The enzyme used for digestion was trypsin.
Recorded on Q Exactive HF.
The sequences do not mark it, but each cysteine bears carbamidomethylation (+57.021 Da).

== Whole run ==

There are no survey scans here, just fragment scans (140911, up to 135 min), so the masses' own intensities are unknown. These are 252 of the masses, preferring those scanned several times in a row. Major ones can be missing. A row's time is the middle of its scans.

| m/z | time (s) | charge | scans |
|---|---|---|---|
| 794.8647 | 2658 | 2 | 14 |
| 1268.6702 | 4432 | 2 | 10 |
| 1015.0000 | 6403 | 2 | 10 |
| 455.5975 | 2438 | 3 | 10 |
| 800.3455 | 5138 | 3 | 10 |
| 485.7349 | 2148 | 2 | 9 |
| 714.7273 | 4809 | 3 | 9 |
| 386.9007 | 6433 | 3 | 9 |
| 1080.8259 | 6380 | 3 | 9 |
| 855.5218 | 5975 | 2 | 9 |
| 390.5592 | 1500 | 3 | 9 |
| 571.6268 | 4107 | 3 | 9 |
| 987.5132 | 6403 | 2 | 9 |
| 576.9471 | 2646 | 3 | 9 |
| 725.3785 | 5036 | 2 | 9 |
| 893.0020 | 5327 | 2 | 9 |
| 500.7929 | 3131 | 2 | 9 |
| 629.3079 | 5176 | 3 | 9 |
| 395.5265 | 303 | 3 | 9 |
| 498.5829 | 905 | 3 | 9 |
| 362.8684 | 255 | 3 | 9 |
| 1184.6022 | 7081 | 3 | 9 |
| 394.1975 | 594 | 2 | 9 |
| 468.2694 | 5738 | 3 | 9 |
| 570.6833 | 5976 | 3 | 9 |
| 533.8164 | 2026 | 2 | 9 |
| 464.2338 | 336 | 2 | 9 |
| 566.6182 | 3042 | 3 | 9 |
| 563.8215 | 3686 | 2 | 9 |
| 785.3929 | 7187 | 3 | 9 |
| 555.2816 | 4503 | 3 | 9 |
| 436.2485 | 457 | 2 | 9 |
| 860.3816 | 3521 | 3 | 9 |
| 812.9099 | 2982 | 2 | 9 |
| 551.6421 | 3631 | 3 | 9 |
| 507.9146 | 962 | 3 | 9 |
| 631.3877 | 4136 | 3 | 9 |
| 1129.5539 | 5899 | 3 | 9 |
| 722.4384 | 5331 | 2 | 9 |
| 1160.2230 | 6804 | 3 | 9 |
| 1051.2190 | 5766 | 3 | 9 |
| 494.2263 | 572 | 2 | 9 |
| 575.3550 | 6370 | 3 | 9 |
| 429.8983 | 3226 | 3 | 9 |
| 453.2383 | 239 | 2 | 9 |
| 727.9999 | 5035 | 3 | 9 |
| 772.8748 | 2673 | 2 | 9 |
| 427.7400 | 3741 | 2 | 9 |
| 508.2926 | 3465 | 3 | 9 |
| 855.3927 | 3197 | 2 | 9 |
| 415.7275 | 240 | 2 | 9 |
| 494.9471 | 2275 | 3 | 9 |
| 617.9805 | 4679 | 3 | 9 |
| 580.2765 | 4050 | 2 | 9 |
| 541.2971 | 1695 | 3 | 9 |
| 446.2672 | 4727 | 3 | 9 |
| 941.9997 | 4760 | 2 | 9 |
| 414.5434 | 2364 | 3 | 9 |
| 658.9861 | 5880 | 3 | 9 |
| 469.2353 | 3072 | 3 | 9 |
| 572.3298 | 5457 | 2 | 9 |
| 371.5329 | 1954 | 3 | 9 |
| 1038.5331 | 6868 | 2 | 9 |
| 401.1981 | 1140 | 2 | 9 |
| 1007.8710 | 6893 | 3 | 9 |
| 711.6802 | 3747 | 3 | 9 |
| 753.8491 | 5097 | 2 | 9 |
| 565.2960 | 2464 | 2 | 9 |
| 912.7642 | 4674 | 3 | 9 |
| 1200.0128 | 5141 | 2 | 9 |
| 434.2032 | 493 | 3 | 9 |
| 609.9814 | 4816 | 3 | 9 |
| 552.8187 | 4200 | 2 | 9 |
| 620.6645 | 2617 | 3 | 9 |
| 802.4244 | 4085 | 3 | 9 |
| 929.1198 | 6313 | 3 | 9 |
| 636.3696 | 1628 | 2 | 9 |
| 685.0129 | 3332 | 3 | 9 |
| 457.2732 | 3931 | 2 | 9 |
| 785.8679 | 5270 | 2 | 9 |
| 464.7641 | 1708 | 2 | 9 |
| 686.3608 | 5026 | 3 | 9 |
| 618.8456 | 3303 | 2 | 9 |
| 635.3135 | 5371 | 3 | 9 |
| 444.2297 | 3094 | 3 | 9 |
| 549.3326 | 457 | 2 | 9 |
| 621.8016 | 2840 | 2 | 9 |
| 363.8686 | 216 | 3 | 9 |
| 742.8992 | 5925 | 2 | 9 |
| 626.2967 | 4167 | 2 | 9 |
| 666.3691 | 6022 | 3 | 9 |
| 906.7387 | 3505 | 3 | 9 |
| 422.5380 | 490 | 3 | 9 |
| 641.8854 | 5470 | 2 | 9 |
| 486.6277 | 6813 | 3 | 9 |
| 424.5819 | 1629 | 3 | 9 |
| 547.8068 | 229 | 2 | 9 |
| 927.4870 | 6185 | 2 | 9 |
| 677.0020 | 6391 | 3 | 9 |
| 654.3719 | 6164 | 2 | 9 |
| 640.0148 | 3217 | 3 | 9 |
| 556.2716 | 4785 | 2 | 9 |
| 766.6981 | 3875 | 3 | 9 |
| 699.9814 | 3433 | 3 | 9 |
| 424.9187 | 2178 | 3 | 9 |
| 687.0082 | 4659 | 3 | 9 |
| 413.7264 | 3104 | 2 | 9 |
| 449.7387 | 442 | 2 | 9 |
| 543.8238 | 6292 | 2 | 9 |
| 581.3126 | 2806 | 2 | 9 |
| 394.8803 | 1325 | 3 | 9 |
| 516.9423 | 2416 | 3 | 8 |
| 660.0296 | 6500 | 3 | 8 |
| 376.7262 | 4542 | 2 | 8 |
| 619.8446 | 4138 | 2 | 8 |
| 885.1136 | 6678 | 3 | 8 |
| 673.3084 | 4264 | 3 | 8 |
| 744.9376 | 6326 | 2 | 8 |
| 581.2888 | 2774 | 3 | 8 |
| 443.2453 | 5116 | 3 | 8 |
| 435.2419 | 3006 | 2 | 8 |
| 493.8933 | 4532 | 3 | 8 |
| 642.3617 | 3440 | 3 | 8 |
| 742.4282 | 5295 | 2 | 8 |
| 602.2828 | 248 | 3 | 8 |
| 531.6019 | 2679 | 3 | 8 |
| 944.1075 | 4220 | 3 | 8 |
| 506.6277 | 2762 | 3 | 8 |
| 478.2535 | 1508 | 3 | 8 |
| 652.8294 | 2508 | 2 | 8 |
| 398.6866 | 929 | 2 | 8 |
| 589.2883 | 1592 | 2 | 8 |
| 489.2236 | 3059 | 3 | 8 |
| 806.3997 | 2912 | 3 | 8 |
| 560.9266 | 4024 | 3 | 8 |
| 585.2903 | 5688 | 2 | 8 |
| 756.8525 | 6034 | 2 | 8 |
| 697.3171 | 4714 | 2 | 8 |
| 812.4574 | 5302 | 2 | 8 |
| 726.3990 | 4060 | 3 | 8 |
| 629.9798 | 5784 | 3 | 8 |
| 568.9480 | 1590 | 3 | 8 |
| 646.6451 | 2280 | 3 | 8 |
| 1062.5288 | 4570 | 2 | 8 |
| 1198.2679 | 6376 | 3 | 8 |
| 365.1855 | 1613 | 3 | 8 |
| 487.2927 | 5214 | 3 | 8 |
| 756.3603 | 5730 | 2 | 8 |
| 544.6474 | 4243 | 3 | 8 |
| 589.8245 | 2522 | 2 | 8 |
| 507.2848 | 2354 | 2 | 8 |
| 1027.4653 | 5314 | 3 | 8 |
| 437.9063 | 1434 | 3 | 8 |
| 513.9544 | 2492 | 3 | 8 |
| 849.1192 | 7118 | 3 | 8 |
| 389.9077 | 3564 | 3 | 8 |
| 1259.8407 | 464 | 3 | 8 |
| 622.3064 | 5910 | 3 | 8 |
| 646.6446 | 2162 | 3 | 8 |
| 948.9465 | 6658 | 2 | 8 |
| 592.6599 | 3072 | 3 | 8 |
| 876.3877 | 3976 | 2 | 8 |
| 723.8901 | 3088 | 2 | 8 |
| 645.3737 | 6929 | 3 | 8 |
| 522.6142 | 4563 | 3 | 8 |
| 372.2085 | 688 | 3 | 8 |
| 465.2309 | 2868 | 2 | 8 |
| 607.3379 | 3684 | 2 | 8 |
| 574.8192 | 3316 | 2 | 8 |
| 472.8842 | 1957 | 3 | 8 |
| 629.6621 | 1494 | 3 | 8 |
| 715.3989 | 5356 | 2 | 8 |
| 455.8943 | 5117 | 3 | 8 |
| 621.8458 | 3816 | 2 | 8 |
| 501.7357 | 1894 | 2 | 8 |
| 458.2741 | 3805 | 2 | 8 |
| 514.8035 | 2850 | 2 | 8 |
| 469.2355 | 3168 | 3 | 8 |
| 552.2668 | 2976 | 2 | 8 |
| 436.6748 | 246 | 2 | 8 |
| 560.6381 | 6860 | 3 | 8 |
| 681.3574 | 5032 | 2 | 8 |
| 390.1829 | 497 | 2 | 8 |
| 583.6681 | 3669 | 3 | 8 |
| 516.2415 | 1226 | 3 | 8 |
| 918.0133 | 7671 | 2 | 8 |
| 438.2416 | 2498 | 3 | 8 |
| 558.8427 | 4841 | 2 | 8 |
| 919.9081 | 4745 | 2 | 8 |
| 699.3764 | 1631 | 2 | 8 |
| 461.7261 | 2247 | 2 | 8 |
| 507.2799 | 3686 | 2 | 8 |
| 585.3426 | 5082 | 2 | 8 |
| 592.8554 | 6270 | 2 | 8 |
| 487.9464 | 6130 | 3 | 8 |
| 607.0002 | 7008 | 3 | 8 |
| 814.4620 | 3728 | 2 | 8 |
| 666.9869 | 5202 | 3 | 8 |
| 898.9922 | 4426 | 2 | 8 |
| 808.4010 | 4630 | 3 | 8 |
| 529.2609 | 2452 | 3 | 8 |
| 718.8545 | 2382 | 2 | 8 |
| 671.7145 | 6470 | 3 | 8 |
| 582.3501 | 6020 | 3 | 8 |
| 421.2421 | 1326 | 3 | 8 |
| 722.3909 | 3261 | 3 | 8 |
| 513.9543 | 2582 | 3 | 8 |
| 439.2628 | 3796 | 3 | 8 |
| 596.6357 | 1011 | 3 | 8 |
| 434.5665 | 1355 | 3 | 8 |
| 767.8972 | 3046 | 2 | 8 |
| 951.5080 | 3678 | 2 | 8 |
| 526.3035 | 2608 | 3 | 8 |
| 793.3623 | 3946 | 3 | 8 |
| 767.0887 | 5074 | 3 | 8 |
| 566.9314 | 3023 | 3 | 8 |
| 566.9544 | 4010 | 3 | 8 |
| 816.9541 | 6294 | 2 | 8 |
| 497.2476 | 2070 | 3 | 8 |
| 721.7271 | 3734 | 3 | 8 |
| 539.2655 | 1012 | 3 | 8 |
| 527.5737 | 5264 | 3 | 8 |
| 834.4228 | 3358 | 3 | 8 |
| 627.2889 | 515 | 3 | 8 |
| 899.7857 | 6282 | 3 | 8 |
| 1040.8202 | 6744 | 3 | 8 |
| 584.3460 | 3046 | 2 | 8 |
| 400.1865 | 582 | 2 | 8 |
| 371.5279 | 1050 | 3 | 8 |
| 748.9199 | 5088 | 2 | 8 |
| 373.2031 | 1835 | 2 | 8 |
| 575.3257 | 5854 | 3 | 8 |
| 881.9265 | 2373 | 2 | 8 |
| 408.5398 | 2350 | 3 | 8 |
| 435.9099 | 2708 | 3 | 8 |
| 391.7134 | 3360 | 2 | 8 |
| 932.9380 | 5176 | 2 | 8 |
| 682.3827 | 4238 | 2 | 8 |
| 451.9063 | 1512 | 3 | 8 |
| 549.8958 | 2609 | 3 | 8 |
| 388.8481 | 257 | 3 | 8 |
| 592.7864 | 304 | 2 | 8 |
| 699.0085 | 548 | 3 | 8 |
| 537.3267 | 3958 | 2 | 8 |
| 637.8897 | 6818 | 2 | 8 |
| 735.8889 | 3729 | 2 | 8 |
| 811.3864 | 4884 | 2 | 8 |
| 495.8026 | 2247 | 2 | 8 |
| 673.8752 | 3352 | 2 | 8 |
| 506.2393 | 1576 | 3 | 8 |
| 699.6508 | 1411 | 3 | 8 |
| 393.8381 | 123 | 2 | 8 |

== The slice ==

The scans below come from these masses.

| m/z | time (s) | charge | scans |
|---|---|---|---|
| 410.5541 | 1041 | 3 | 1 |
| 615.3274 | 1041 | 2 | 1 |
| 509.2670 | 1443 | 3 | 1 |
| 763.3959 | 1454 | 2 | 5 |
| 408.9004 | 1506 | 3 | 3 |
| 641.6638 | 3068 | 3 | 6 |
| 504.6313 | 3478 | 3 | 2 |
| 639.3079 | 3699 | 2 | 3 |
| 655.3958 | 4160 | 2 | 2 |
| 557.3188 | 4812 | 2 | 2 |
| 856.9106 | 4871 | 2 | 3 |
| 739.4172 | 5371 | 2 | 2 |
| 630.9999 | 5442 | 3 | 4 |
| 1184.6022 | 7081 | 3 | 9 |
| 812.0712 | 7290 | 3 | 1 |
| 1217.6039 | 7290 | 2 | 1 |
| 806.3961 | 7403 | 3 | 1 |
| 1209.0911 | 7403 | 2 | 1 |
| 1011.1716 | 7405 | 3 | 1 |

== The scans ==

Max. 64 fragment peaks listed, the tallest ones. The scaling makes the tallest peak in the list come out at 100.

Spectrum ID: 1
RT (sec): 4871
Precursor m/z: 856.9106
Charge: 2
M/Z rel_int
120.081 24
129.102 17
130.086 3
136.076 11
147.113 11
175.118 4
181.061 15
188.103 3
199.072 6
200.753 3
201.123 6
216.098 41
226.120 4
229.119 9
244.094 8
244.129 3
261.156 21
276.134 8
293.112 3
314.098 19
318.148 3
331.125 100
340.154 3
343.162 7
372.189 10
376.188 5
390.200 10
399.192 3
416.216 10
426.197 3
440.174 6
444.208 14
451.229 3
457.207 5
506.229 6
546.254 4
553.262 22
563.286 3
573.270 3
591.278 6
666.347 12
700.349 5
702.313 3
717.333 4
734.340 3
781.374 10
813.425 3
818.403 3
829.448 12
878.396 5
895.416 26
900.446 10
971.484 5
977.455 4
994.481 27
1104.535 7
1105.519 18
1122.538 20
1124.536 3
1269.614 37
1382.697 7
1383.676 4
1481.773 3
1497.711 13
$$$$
First choice: SQDLFQVNDLYENK 0.99
Ion assignments:
147.11  y1
261.16  y2
390.20  y3
553.26  y4
666.35  y5
781.37  y6
895.42  y7
994.48  y8
1122.54  y9
1269.61  y10
1382.70  y11
1497.71  y12
216.10  b2
331.13  b3
444.21  b4
591.28  b5
818.40  b7
129.10  y1-H2O
130.09  y1-NH3
244.13  y2-NH3
372.19  y3-H2O
878.40  y7-NH3
977.46  y8-NH3
1104.54  y9-H2O
1105.52  y9-NH3
199.07  b2-NH3
314.10  b3-NH3
426.20  b4-H2O
573.27  b5-H2O
702.31  b6-NH3
188.10  a2
416.22  a4
563.29  a5
201.12  internal DL-CO
229.12  internal DL
244.09  internal QD
276.13  internal FQ
293.11  internal YE
343.16  internal NDL
376.19  internal DLF
457.21  internal QVND
120.08  immonium F
136.08  immonium Y

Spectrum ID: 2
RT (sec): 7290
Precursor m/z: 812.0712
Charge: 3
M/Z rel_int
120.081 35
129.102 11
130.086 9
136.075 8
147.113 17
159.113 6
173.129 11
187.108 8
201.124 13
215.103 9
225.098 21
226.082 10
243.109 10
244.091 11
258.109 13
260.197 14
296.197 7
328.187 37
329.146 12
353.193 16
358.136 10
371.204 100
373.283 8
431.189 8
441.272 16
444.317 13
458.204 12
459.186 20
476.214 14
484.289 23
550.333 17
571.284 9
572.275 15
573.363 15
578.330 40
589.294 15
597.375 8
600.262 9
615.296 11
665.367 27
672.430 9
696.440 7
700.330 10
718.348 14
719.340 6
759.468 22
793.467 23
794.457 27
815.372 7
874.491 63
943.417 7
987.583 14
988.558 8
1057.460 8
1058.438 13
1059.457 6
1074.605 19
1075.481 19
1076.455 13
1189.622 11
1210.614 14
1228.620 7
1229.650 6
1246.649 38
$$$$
First choice: QEAFLENQDLGDSLDSVEALIK 0.99
Ion assignments:
147.11  y1
260.20  y2
373.28  y3
444.32  y4
573.36  y5
672.43  y6
759.47  y7
874.49  y8
987.58  y9
1074.61  y10
1189.62  y11
1246.65  y12
258.11  b2
329.15  b3
476.21  b4
589.29  b5
718.35  b6
1075.48  b9
129.10  y1-H2O
130.09  y1-NH3
1228.62  y12-H2O
1229.65  y12-NH3
458.20  b4-H2O
459.19  b4-NH3
571.28  b5-H2O
572.28  b5-NH3
700.33  b6-H2O
815.37  b7-NH3
943.42  b8-NH3
1057.46  b9-H2O
1058.44  b9-NH3
159.11  internal SV-CO
173.13  internal SL-CO
187.11  internal SV
201.12  internal SL
226.08  internal EN-H2O
243.11  internal NQ
244.09  internal EN
358.14  internal NQD
120.08  immonium F

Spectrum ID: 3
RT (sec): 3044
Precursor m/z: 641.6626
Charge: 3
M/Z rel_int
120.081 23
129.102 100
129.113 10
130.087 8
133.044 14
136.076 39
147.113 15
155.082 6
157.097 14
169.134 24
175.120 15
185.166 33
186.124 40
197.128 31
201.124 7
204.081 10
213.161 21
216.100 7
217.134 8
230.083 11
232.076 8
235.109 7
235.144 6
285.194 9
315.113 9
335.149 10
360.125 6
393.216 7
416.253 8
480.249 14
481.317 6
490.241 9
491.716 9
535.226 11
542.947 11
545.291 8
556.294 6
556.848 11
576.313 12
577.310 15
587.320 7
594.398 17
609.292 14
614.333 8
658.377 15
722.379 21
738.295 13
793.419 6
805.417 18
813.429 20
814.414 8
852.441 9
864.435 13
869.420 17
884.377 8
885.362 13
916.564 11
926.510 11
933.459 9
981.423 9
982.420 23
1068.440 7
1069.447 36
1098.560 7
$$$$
First choice: VGKPVICATQM[+15.9949]LESM[+15.9949]VK 0.99
Ion assignments:
147.11  y1
393.22  y3
480.25  y4
609.29  y5
722.38  y6
869.42  y7
157.10  b2
285.19  b3
481.32  b5
594.40  b6
926.51  b9
130.09  y1-NH3
416.25  y4-CH4SO
545.29  y5-CH4SO
658.38  y6-CH4SO
805.42  y7-CH4SO
490.24  y8-H2O^2+
129.10  a2
133.04  immonium C(cam)

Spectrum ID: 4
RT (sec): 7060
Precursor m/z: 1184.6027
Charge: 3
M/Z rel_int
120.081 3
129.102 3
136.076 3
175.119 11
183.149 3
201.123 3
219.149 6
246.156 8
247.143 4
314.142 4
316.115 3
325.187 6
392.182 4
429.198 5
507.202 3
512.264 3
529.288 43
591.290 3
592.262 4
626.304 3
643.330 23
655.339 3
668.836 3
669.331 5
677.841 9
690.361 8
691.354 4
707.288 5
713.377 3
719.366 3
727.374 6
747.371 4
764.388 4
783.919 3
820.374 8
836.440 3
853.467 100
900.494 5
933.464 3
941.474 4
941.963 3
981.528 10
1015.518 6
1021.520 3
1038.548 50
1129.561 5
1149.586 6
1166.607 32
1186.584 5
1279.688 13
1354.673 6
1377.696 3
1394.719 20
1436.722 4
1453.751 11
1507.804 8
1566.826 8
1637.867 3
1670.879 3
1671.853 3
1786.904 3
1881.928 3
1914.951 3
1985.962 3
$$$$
First choice: VFNGSGKPIDNGPAVLAEDFLDIQGQPINPWSR 0.90
Ion assignments:
175.12  y1
1670.88  y14
1914.95  y16
1985.96  y17
247.14  b2
690.36  b7
900.49  b9
1015.52  b10
1129.56  b11
1186.58  b12
1354.67  b14
677.84  b14^2+
1453.75  b15
727.37  b15^2+
1566.83  b16
783.92  b16^2+
1637.87  b17
1881.93  b19
941.47  b19^2+
668.84  b14-H2O^2+
669.33  b14-NH3^2+
1436.72  b15-NH3
219.15  a2
316.12  internal AED
325.19  internal PIN
429.20  internal LAED
120.08  immonium F

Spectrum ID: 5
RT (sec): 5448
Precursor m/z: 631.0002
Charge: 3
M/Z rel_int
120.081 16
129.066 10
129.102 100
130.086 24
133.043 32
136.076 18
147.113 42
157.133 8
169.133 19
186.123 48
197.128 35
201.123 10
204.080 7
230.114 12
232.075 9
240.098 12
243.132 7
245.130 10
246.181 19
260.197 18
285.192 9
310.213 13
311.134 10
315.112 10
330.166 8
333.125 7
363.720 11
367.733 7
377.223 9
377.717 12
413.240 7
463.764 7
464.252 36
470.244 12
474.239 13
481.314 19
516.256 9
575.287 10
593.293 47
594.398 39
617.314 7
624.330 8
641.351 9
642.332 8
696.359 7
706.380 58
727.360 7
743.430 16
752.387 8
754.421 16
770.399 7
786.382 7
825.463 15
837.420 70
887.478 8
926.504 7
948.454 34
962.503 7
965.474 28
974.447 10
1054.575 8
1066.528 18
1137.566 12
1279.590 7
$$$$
Against scan 3, the neutral mass is about 31.99 Da lighter. Recurring here: scan 3's b3, b5, b6, b9 and y1. Moved by the same mass: that scan's y7 to 837.42.
First choice: VGKPVICATQMLESMVK 0.99
Ion assignments:
147.11  y1
246.18  y2
377.22  y3
464.25  y4
593.29  y5
706.38  y6
837.42  y7
965.47  y8
1066.53  y9
1137.57  y10
285.19  b3
481.31  b5
594.40  b6
754.42  b7
377.72  b7^2+
825.46  b8
413.24  b8^2+
926.50  b9
463.76  b9^2+
1054.58  b10
130.09  y1-NH3
575.29  y5-H2O
948.45  y8-NH3
474.24  y8-H2O^2+
1279.59  y11-H2O
129.10  a2
169.13  internal PV-CO
186.12  internal GK
197.13  internal PV
204.08  internal CA-CO
230.11  internal TQ
232.08  internal CA
243.13  internal LE
245.13  internal ML
310.21  internal PVI
315.11  internal CAT-H2O
330.17  internal LES
333.13  internal CAT
470.24  internal PVIC
642.33  internal PVICAT
133.04  immonium C(cam)

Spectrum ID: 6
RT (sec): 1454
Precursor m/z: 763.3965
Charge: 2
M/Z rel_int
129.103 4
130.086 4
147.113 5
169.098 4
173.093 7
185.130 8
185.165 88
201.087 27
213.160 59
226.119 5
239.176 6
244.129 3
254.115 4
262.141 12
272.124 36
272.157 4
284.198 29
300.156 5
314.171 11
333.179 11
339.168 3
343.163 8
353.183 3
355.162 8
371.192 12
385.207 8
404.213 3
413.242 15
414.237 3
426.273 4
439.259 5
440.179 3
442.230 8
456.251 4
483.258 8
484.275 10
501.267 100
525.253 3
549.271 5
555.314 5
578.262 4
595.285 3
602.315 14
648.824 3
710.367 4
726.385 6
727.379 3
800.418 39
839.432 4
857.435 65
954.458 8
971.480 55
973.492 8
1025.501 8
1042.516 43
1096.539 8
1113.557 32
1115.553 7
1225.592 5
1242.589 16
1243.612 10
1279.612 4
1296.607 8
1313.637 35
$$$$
First choice: VIAEAANGPTTPAADK 0.99
Ion assignments:
147.11  y1
262.14  y2
333.18  y3
404.21  y4
501.27  y5
602.32  y6
800.42  y8
857.44  y9
971.48  y10
1042.52  y11
1113.56  y12
1242.59  y13
1313.64  y14
213.16  b2
284.20  b3
413.24  b4
484.28  b5
555.31  b6
726.39  b8
129.10  y1-H2O
130.09  y1-NH3
244.13  y2-H2O
483.26  y5-H2O
839.43  y9-H2O
954.46  y10-NH3
1025.50  y11-NH3
1096.54  y12-NH3
1296.61  y14-NH3
185.17  a2
169.10  internal PA
173.09  internal AE-CO
185.13  internal IA
201.09  internal AE
254.12  internal AEA-H2O
272.12  internal AEA
300.16  internal PTT
314.17  internal IAE
343.16  internal AEAA
355.16  internal PAAD
371.19  internal TTPA
385.21  internal IAEA

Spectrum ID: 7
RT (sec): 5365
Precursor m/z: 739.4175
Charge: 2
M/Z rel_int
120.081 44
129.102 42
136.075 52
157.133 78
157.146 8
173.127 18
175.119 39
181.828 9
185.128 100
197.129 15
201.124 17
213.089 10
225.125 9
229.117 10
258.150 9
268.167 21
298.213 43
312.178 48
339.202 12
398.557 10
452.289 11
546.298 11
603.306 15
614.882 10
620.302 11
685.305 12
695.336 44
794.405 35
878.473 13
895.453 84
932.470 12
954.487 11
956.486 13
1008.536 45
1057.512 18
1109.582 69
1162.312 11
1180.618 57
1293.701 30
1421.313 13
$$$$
First choice: AILATLTVEEVYR 0.99
Ion assignments:
175.12  y1
695.34  y5
794.41  y6
895.45  y7
1008.54  y8
1109.58  y9
1180.62  y10
1293.70  y11
185.13  b2
298.21  b3
452.29  b5-H2O
157.13  a2
173.13  internal TV-CO
201.12  internal TV
229.12  internal VE
136.08  immonium Y

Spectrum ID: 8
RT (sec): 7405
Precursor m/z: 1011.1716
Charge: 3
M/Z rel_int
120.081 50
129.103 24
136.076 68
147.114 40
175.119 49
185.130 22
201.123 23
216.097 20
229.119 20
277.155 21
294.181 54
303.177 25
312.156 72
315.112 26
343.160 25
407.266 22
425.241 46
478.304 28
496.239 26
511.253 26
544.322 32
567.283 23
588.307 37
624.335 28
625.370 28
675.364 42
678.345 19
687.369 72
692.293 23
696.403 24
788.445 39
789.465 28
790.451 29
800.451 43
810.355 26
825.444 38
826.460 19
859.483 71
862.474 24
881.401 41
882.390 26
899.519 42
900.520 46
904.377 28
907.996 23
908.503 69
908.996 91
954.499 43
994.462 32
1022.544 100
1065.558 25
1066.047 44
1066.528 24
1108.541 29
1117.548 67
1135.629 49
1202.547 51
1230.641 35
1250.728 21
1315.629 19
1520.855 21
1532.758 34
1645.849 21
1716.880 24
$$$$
First choice: LDNYDAPDIANIAISSQLYEEAFAIFK 0.99
Ion assignments:
147.11  y1
294.18  y2
407.27  y3
478.30  y4
625.37  y5
696.40  y6
825.44  y7
954.50  y8
1117.55  y9
1230.64  y10
1532.76  y13
1645.85  y14
1716.88  y15
229.12  b2
343.16  b3
692.29  b6
904.38  b8
1202.55  b11
1315.63  b12
129.10  y1-H2O
277.16  y2-NH3
201.12  a2
511.25  internal PDIAN
624.34  internal PDIANI
120.08  immonium F
136.08  immonium Y

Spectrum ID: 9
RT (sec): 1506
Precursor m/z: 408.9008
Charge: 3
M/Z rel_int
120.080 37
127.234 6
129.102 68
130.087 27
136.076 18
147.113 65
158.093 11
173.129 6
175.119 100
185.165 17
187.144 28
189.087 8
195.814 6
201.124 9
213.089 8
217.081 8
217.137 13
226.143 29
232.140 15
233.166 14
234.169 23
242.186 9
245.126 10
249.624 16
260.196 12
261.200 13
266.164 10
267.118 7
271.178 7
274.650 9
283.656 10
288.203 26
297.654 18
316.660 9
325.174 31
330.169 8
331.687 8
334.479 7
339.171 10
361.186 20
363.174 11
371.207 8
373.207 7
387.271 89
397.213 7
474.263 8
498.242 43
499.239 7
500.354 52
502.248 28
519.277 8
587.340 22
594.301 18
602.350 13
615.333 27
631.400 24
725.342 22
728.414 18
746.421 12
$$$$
First choice: HKNVDMIVIR 0.99
Ion assignments:
175.12  y1
288.20  y2
387.27  y3
500.35  y4
631.40  y5
746.42  y6
266.16  b2
594.30  b5
297.65  b5^2+
725.34  b6
363.17  b6^2+
158.09  y1-NH3
271.18  y2-NH3
728.41  y6-H2O

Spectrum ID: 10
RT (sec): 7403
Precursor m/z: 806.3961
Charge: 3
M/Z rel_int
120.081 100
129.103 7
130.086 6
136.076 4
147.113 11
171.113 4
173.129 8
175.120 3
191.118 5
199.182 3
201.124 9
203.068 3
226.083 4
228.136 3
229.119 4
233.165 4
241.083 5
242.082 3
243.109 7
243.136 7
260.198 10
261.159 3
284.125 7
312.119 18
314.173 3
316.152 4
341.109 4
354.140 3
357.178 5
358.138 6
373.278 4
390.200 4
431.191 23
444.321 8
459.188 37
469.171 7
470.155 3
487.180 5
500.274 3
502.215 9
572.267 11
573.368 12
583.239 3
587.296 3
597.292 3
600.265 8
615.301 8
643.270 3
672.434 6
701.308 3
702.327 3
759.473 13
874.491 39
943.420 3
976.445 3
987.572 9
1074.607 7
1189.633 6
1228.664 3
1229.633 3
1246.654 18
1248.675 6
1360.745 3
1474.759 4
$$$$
Relative to scan 2, this peptide measures about 17.03 Da lighter. The peaks in common include that scan's y5, y6, y7, y8, y9, y10, y11 and y12. Moved by the same mass: that scan's b2 to 241.08, b3 to 312.12, b4 to 459.19, b5 to 572.27, b6 to 701.31.
First choice: [-17.0265]-QEAFLENQDLGDSLDSVEALIK 0.99
Ion assignments:
147.11  y1
260.20  y2
373.28  y3
444.32  y4
573.37  y5
672.43  y6
759.47  y7
874.49  y8
987.57  y9
1074.61  y10
1189.63  y11
1246.65  y12
1474.76  y14
241.08  b2
312.12  b3
459.19  b4
572.27  b5
701.31  b6
943.42  b8
129.10  y1-H2O
130.09  y1-NH3
1228.66  y12-H2O
1229.63  y12-NH3
284.13  a3
431.19  a4
171.11  internal LG
173.13  internal SL-CO
201.12  internal SL
203.07  internal DS
229.12  internal DL
233.17  internal FL-CO
243.11  internal NQ
243.14  internal LE
261.16  internal FL
314.17  internal EAL
316.15  internal DSL
357.18  internal LEN
358.14  internal NQD
390.20  internal FLE
487.18  internal ENQD
120.08  immonium F

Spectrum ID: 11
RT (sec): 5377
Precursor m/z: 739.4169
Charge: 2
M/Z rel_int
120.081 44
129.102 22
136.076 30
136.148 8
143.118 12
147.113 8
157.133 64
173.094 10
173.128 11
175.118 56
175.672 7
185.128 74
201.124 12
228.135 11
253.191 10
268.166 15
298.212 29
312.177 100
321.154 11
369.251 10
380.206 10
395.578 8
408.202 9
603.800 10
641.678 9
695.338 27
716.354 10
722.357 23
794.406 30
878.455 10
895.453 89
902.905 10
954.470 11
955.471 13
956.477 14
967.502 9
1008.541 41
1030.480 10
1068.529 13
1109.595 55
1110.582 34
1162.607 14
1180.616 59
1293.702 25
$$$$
Same precursor as scan 7 and at about the same time. The peaks in common include scan 7's y1, y5, y6, y7, y8, y9, y10 and y11.
First choice: AILATLTVEEVYR 0.99
Ion assignments:
175.12  y1
695.34  y5
794.41  y6
895.45  y7
1008.54  y8
1109.60  y9
1180.62  y10
1293.70  y11
185.13  b2
298.21  b3
369.25  b4
321.15  y2-NH3
1162.61  y10-H2O
157.13  a2
173.09  internal AT
173.13  internal TV-CO
201.12  internal TV
136.08  immonium Y

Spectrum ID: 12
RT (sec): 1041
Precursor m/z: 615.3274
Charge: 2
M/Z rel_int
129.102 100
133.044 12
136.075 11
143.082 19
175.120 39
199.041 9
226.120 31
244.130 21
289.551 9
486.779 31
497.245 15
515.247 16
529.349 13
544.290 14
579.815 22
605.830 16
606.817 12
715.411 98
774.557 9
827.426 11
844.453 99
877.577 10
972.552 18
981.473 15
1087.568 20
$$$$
First choice: AADKEGEQLLR 0.99
Ion assignments:
175.12  y1
529.35  y4
715.41  y6
844.45  y7
972.55  y8
486.78  y8^2+
1087.57  y9
544.29  y9^2+
579.82  y10^2+
143.08  b2
515.25  b5
827.43  y7-NH3
606.82  p-NH3^2+
244.13  internal DK

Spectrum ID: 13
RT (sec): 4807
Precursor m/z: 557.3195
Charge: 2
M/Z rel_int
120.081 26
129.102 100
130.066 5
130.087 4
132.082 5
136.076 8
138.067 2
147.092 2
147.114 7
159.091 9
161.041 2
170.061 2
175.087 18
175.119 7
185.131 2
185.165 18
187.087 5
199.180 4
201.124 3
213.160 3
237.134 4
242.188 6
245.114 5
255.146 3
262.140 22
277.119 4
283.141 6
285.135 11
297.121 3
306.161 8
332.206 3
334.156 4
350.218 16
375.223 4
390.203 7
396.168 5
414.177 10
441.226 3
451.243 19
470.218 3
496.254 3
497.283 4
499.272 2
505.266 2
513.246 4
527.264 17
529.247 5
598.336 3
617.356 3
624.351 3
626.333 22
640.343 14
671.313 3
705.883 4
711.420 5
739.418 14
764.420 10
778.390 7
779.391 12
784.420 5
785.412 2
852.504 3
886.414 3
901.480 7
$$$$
First choice: LVHFEILKD 0.99
Ion assignments:
262.14  y2
375.22  y3
617.36  y5
764.42  y6
901.48  y7
451.24  y7^2+
213.16  b2
350.22  b3
497.28  b4
626.33  b5
739.42  b6
852.50  b7
245.11  y2-NH3
332.21  b3-H2O
185.17  a2
598.34  a5
711.42  a6
390.20  internal FEI
396.17  internal HFE-H2O
414.18  internal HFE
513.25  internal VHFE
527.26  internal HFEI
120.08  immonium F

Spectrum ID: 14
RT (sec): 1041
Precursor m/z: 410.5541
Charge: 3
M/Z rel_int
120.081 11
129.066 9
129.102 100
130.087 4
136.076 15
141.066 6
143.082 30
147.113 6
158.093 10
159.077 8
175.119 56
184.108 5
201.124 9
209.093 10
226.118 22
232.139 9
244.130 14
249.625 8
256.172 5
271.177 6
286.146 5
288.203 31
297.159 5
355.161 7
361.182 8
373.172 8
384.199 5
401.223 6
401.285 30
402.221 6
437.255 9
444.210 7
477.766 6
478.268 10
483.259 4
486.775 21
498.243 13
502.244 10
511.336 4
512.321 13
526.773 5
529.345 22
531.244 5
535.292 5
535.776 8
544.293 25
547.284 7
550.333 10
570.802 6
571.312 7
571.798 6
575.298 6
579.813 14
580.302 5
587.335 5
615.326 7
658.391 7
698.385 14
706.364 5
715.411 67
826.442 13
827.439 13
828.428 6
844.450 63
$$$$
Same neutral mass as scan 12, at another charge and at about the same time. The peaks in common include that scan's b2, y1, y4, y6, y7, y8^2+, y9^2+ and y10^2+.
First choice: AADKEGEQLLR 0.99
Ion assignments:
175.12  y1
288.20  y2
401.29  y3
529.35  y4
658.39  y5
715.41  y6
844.45  y7
486.78  y8^2+
544.29  y9^2+
579.81  y10^2+
143.08  b2
158.09  y1-NH3
271.18  y2-NH3
511.34  y4-H2O
512.32  y4-NH3
698.39  y6-NH3
826.44  y7-H2O
827.44  y7-NH3
477.77  y8-H2O^2+
478.27  y8-NH3^2+
535.29  y9-H2O^2+
535.78  y9-NH3^2+
570.80  y10-H2O^2+
615.33  p^2+
244.13  internal DK
355.16  internal DKE-H2O
373.17  internal DKE
444.21  internal ADKE

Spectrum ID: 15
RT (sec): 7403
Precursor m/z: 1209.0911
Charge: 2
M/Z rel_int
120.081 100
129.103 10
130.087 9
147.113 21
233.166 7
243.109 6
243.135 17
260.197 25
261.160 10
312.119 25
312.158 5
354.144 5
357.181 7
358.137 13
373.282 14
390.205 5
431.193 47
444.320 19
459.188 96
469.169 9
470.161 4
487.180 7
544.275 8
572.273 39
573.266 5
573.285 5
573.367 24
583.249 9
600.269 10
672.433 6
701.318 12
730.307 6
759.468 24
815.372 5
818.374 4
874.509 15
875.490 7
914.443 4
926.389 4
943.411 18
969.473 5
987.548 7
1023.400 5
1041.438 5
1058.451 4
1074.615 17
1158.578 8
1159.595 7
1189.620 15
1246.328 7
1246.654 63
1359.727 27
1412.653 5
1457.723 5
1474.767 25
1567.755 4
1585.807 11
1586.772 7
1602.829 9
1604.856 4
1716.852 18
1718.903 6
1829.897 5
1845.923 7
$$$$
The same neutral mass as scan 10, in a different charge state and at about the same time. Shared peaks include scan 10's y4, y5, y6, y7, y10, y11, y12 and y14.
First choice: [-17.0265]-QEAFLENQDLGDSLDSVEALIK 0.99
Ion assignments:
147.11  y1
260.20  y2
373.28  y3
444.32  y4
573.37  y5
672.43  y6
759.47  y7
1074.62  y10
1189.62  y11
1246.65  y12
1359.73  y13
1474.77  y14
1602.83  y15
1716.85  y16
1845.92  y17
312.12  b3
459.19  b4
572.27  b5
701.32  b6
815.37  b7
943.41  b8
1058.45  b9
129.10  y1-H2O
130.09  y1-NH3
1457.72  y14-NH3
1585.81  y15-NH3
914.44  y17-H2O^2+
926.39  b8-NH3
431.19  a4
544.28  a5
233.17  internal FL-CO
243.11  internal NQ
243.14  internal LE
261.16  internal FL
358.14  internal NQD
390.21  internal FLE
487.18  internal ENQD
120.08  immonium F

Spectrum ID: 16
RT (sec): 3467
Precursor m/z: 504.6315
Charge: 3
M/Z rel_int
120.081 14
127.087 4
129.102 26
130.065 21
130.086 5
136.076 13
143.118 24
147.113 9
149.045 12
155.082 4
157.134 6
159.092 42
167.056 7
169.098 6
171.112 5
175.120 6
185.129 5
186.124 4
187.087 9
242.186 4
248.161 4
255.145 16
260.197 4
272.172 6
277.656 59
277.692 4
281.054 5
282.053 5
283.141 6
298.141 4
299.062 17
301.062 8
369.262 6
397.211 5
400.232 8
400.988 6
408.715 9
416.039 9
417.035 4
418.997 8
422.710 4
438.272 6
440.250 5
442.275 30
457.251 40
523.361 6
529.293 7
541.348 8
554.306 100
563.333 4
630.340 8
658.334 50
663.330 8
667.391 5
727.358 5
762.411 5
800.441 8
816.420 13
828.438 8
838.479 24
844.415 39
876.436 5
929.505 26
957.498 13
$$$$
First choice: LKIPAINVNDSVTK 0.90
Ion assignments:
147.11  y1
248.16  y2
663.33  y6
876.44  y8
242.19  b2
523.36  b5
129.10  y1-H2O
130.09  y1-NH3

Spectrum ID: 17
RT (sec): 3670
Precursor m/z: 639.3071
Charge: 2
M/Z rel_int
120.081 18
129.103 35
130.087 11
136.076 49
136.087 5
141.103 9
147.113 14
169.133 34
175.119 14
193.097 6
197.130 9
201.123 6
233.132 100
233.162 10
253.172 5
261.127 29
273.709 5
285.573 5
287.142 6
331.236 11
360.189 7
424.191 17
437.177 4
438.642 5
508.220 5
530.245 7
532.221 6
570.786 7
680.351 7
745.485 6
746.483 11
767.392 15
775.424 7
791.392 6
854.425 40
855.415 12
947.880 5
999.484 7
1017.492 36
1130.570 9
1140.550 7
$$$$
First choice: M[+15.9949]LYSSSFDALK 0.99
Ion assignments:
147.11  y1
331.24  y3
767.39  y7
854.43  y8
1017.49  y9
1130.57  y10
261.13  b2
424.19  b3
129.10  y1-H2O
130.09  y1-NH3
999.48  y9-H2O
197.13  b2-CH4SO
360.19  b3-CH4SO
233.13  a2
120.08  immonium F
136.08  immonium Y

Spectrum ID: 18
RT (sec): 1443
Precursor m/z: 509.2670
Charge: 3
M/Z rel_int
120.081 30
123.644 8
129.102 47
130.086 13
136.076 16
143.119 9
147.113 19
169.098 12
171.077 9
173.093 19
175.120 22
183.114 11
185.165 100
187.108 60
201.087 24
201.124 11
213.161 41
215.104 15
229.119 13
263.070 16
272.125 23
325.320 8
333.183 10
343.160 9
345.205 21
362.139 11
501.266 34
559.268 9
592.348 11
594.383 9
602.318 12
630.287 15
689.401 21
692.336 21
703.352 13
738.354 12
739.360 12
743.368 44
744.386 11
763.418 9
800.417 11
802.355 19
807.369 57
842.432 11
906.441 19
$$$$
Same neutral mass as scan 6, in a different charge state and at about the same time. The peaks in common include that scan's b2, y1, y3, y5, y6 and y8.
First choice: VIAEAANGPTTPAADK 0.90
Ion assignments:
147.11  y1
333.18  y3
501.27  y5
602.32  y6
703.35  y7
800.42  y8
213.16  b2
129.10  y1-H2O
130.09  y1-NH3
185.17  a2
272.13  internal AEA
343.16  internal AEAA

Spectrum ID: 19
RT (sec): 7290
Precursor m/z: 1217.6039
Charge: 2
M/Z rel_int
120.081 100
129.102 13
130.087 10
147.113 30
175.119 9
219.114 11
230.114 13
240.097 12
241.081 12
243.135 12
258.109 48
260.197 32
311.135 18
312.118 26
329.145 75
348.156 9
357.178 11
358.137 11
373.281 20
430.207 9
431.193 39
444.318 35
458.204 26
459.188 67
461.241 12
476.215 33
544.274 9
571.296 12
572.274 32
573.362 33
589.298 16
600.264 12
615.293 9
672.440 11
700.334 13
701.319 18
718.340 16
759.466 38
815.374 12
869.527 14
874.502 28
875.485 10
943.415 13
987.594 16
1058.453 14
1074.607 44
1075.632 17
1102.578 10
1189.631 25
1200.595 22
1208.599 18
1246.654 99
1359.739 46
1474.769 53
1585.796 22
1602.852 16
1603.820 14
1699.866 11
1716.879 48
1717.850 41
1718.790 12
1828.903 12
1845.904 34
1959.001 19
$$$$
Same neutral mass as scan 2, at another charge and at about the same time. The peaks in common include that scan's y4, y5, y6, y7, y8, y10, y11 and y12.
First choice: QEAFLENQDLGDSLDSVEALIK 0.99
Ion assignments:
147.11  y1
260.20  y2
373.28  y3
444.32  y4
573.36  y5
672.44  y6
759.47  y7
874.50  y8
1074.61  y10
1189.63  y11
1246.65  y12
1359.74  y13
1474.77  y14
1716.88  y16
1845.90  y17
1959.00  y18
258.11  b2
329.15  b3
476.22  b4
589.30  b5
718.34  b6
129.10  y1-H2O
130.09  y1-NH3
1585.80  y15-NH3
1828.90  y17-NH3
240.10  b2-H2O
241.08  b2-NH3
311.14  b3-H2O
312.12  b3-NH3
458.20  b4-H2O
459.19  b4-NH3
571.30  b5-H2O
572.27  b5-NH3
700.33  b6-H2O
701.32  b6-NH3
943.42  b8-NH3
1058.45  b9-NH3
230.11  a2
1208.60  p-H2O^2+
219.11  internal AF
243.14  internal LE
348.16  internal EAF
357.18  internal LEN
358.14  internal NQD
461.24  internal EAFL
120.08  immonium F

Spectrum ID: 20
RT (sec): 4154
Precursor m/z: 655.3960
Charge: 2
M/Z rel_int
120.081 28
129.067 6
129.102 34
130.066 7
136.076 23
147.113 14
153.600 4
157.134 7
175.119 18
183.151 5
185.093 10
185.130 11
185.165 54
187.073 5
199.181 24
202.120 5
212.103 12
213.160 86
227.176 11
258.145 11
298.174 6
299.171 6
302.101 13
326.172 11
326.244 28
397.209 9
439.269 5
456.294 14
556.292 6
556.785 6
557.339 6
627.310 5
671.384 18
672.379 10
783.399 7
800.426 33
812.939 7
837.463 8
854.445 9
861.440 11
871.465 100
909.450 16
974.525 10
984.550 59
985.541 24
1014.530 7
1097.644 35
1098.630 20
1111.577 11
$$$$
First choice: LVIIAENTPALR 0.99
Ion assignments:
175.12  y1
456.29  y4
557.34  y5
671.38  y6
800.43  y7
871.47  y8
984.55  y9
213.16  b2
326.24  b3
439.27  y4-NH3
783.40  y7-NH3
854.45  y8-NH3
185.17  a2
157.13  internal IA-CO
185.13  internal IA
199.18  internal II-CO
227.18  internal II

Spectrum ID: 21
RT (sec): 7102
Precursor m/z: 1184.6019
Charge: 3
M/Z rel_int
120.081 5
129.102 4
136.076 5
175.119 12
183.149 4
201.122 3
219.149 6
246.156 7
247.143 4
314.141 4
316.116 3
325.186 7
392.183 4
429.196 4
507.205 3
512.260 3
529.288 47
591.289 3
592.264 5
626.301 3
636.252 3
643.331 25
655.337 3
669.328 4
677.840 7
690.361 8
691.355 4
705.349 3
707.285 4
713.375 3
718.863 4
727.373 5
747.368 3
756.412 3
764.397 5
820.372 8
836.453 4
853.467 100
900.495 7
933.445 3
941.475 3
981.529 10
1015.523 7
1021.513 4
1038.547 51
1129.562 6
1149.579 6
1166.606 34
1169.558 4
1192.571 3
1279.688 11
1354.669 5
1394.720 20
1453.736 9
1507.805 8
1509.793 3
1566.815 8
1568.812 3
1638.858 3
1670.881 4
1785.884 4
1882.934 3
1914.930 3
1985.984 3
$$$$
The same precursor as scan 4. Shared peaks include that scan's b15, b15^2+, b16, b19^2+, y1, y14, y16 and y17.
First choice: VFNGSGKPIDNGPAVLAEDFLDIQGQPINPWSR 0.90
Ion assignments:
175.12  y1
1670.88  y14
1785.88  y15
1914.93  y16
1985.98  y17
247.14  b2
690.36  b7
900.50  b9
1015.52  b10
1129.56  b11
1354.67  b14
677.84  b14^2+
1453.74  b15
727.37  b15^2+
1566.82  b16
941.48  b19^2+
1169.56  b12-NH3
669.33  b14-NH3^2+
718.86  b15-NH3^2+
219.15  a2
316.12  internal AED
325.19  internal PIN
429.20  internal LAED
120.08  immonium F

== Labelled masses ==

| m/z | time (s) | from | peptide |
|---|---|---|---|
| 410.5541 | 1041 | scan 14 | AADKEGEQLLR |
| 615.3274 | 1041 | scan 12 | AADKEGEQLLR |
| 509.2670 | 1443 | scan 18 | VIAEAANGPTTPAADK |
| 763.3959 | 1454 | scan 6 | VIAEAANGPTTPAADK |
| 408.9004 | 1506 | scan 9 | HKNVDMIVIR |
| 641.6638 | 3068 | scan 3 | VGKPVICATQM[+15.9949]LESM[+15.9949]VK |
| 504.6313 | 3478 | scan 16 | LKIPAINVNDSVTK |
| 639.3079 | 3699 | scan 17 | M[+15.9949]LYSSSFDALK |
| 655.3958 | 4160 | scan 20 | LVIIAENTPALR |
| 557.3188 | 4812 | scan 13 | LVHFEILKD |
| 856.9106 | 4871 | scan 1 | SQDLFQVNDLYENK |
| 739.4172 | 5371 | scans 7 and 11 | AILATLTVEEVYR |
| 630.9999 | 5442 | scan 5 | VGKPVICATQMLESMVK |
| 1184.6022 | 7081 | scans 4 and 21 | VFNGSGKPIDNGPAVLAEDFLDIQGQPINPWSR |
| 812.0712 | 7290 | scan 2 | QEAFLENQDLGDSLDSVEALIK |
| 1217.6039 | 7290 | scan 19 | QEAFLENQDLGDSLDSVEALIK |
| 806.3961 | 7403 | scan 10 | [-17.0265]-QEAFLENQDLGDSLDSVEALIK |
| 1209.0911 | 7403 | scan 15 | [-17.0265]-QEAFLENQDLGDSLDSVEALIK |
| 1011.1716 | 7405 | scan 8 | LDNYDAPDIANIAISSQLYEEAFAIFK |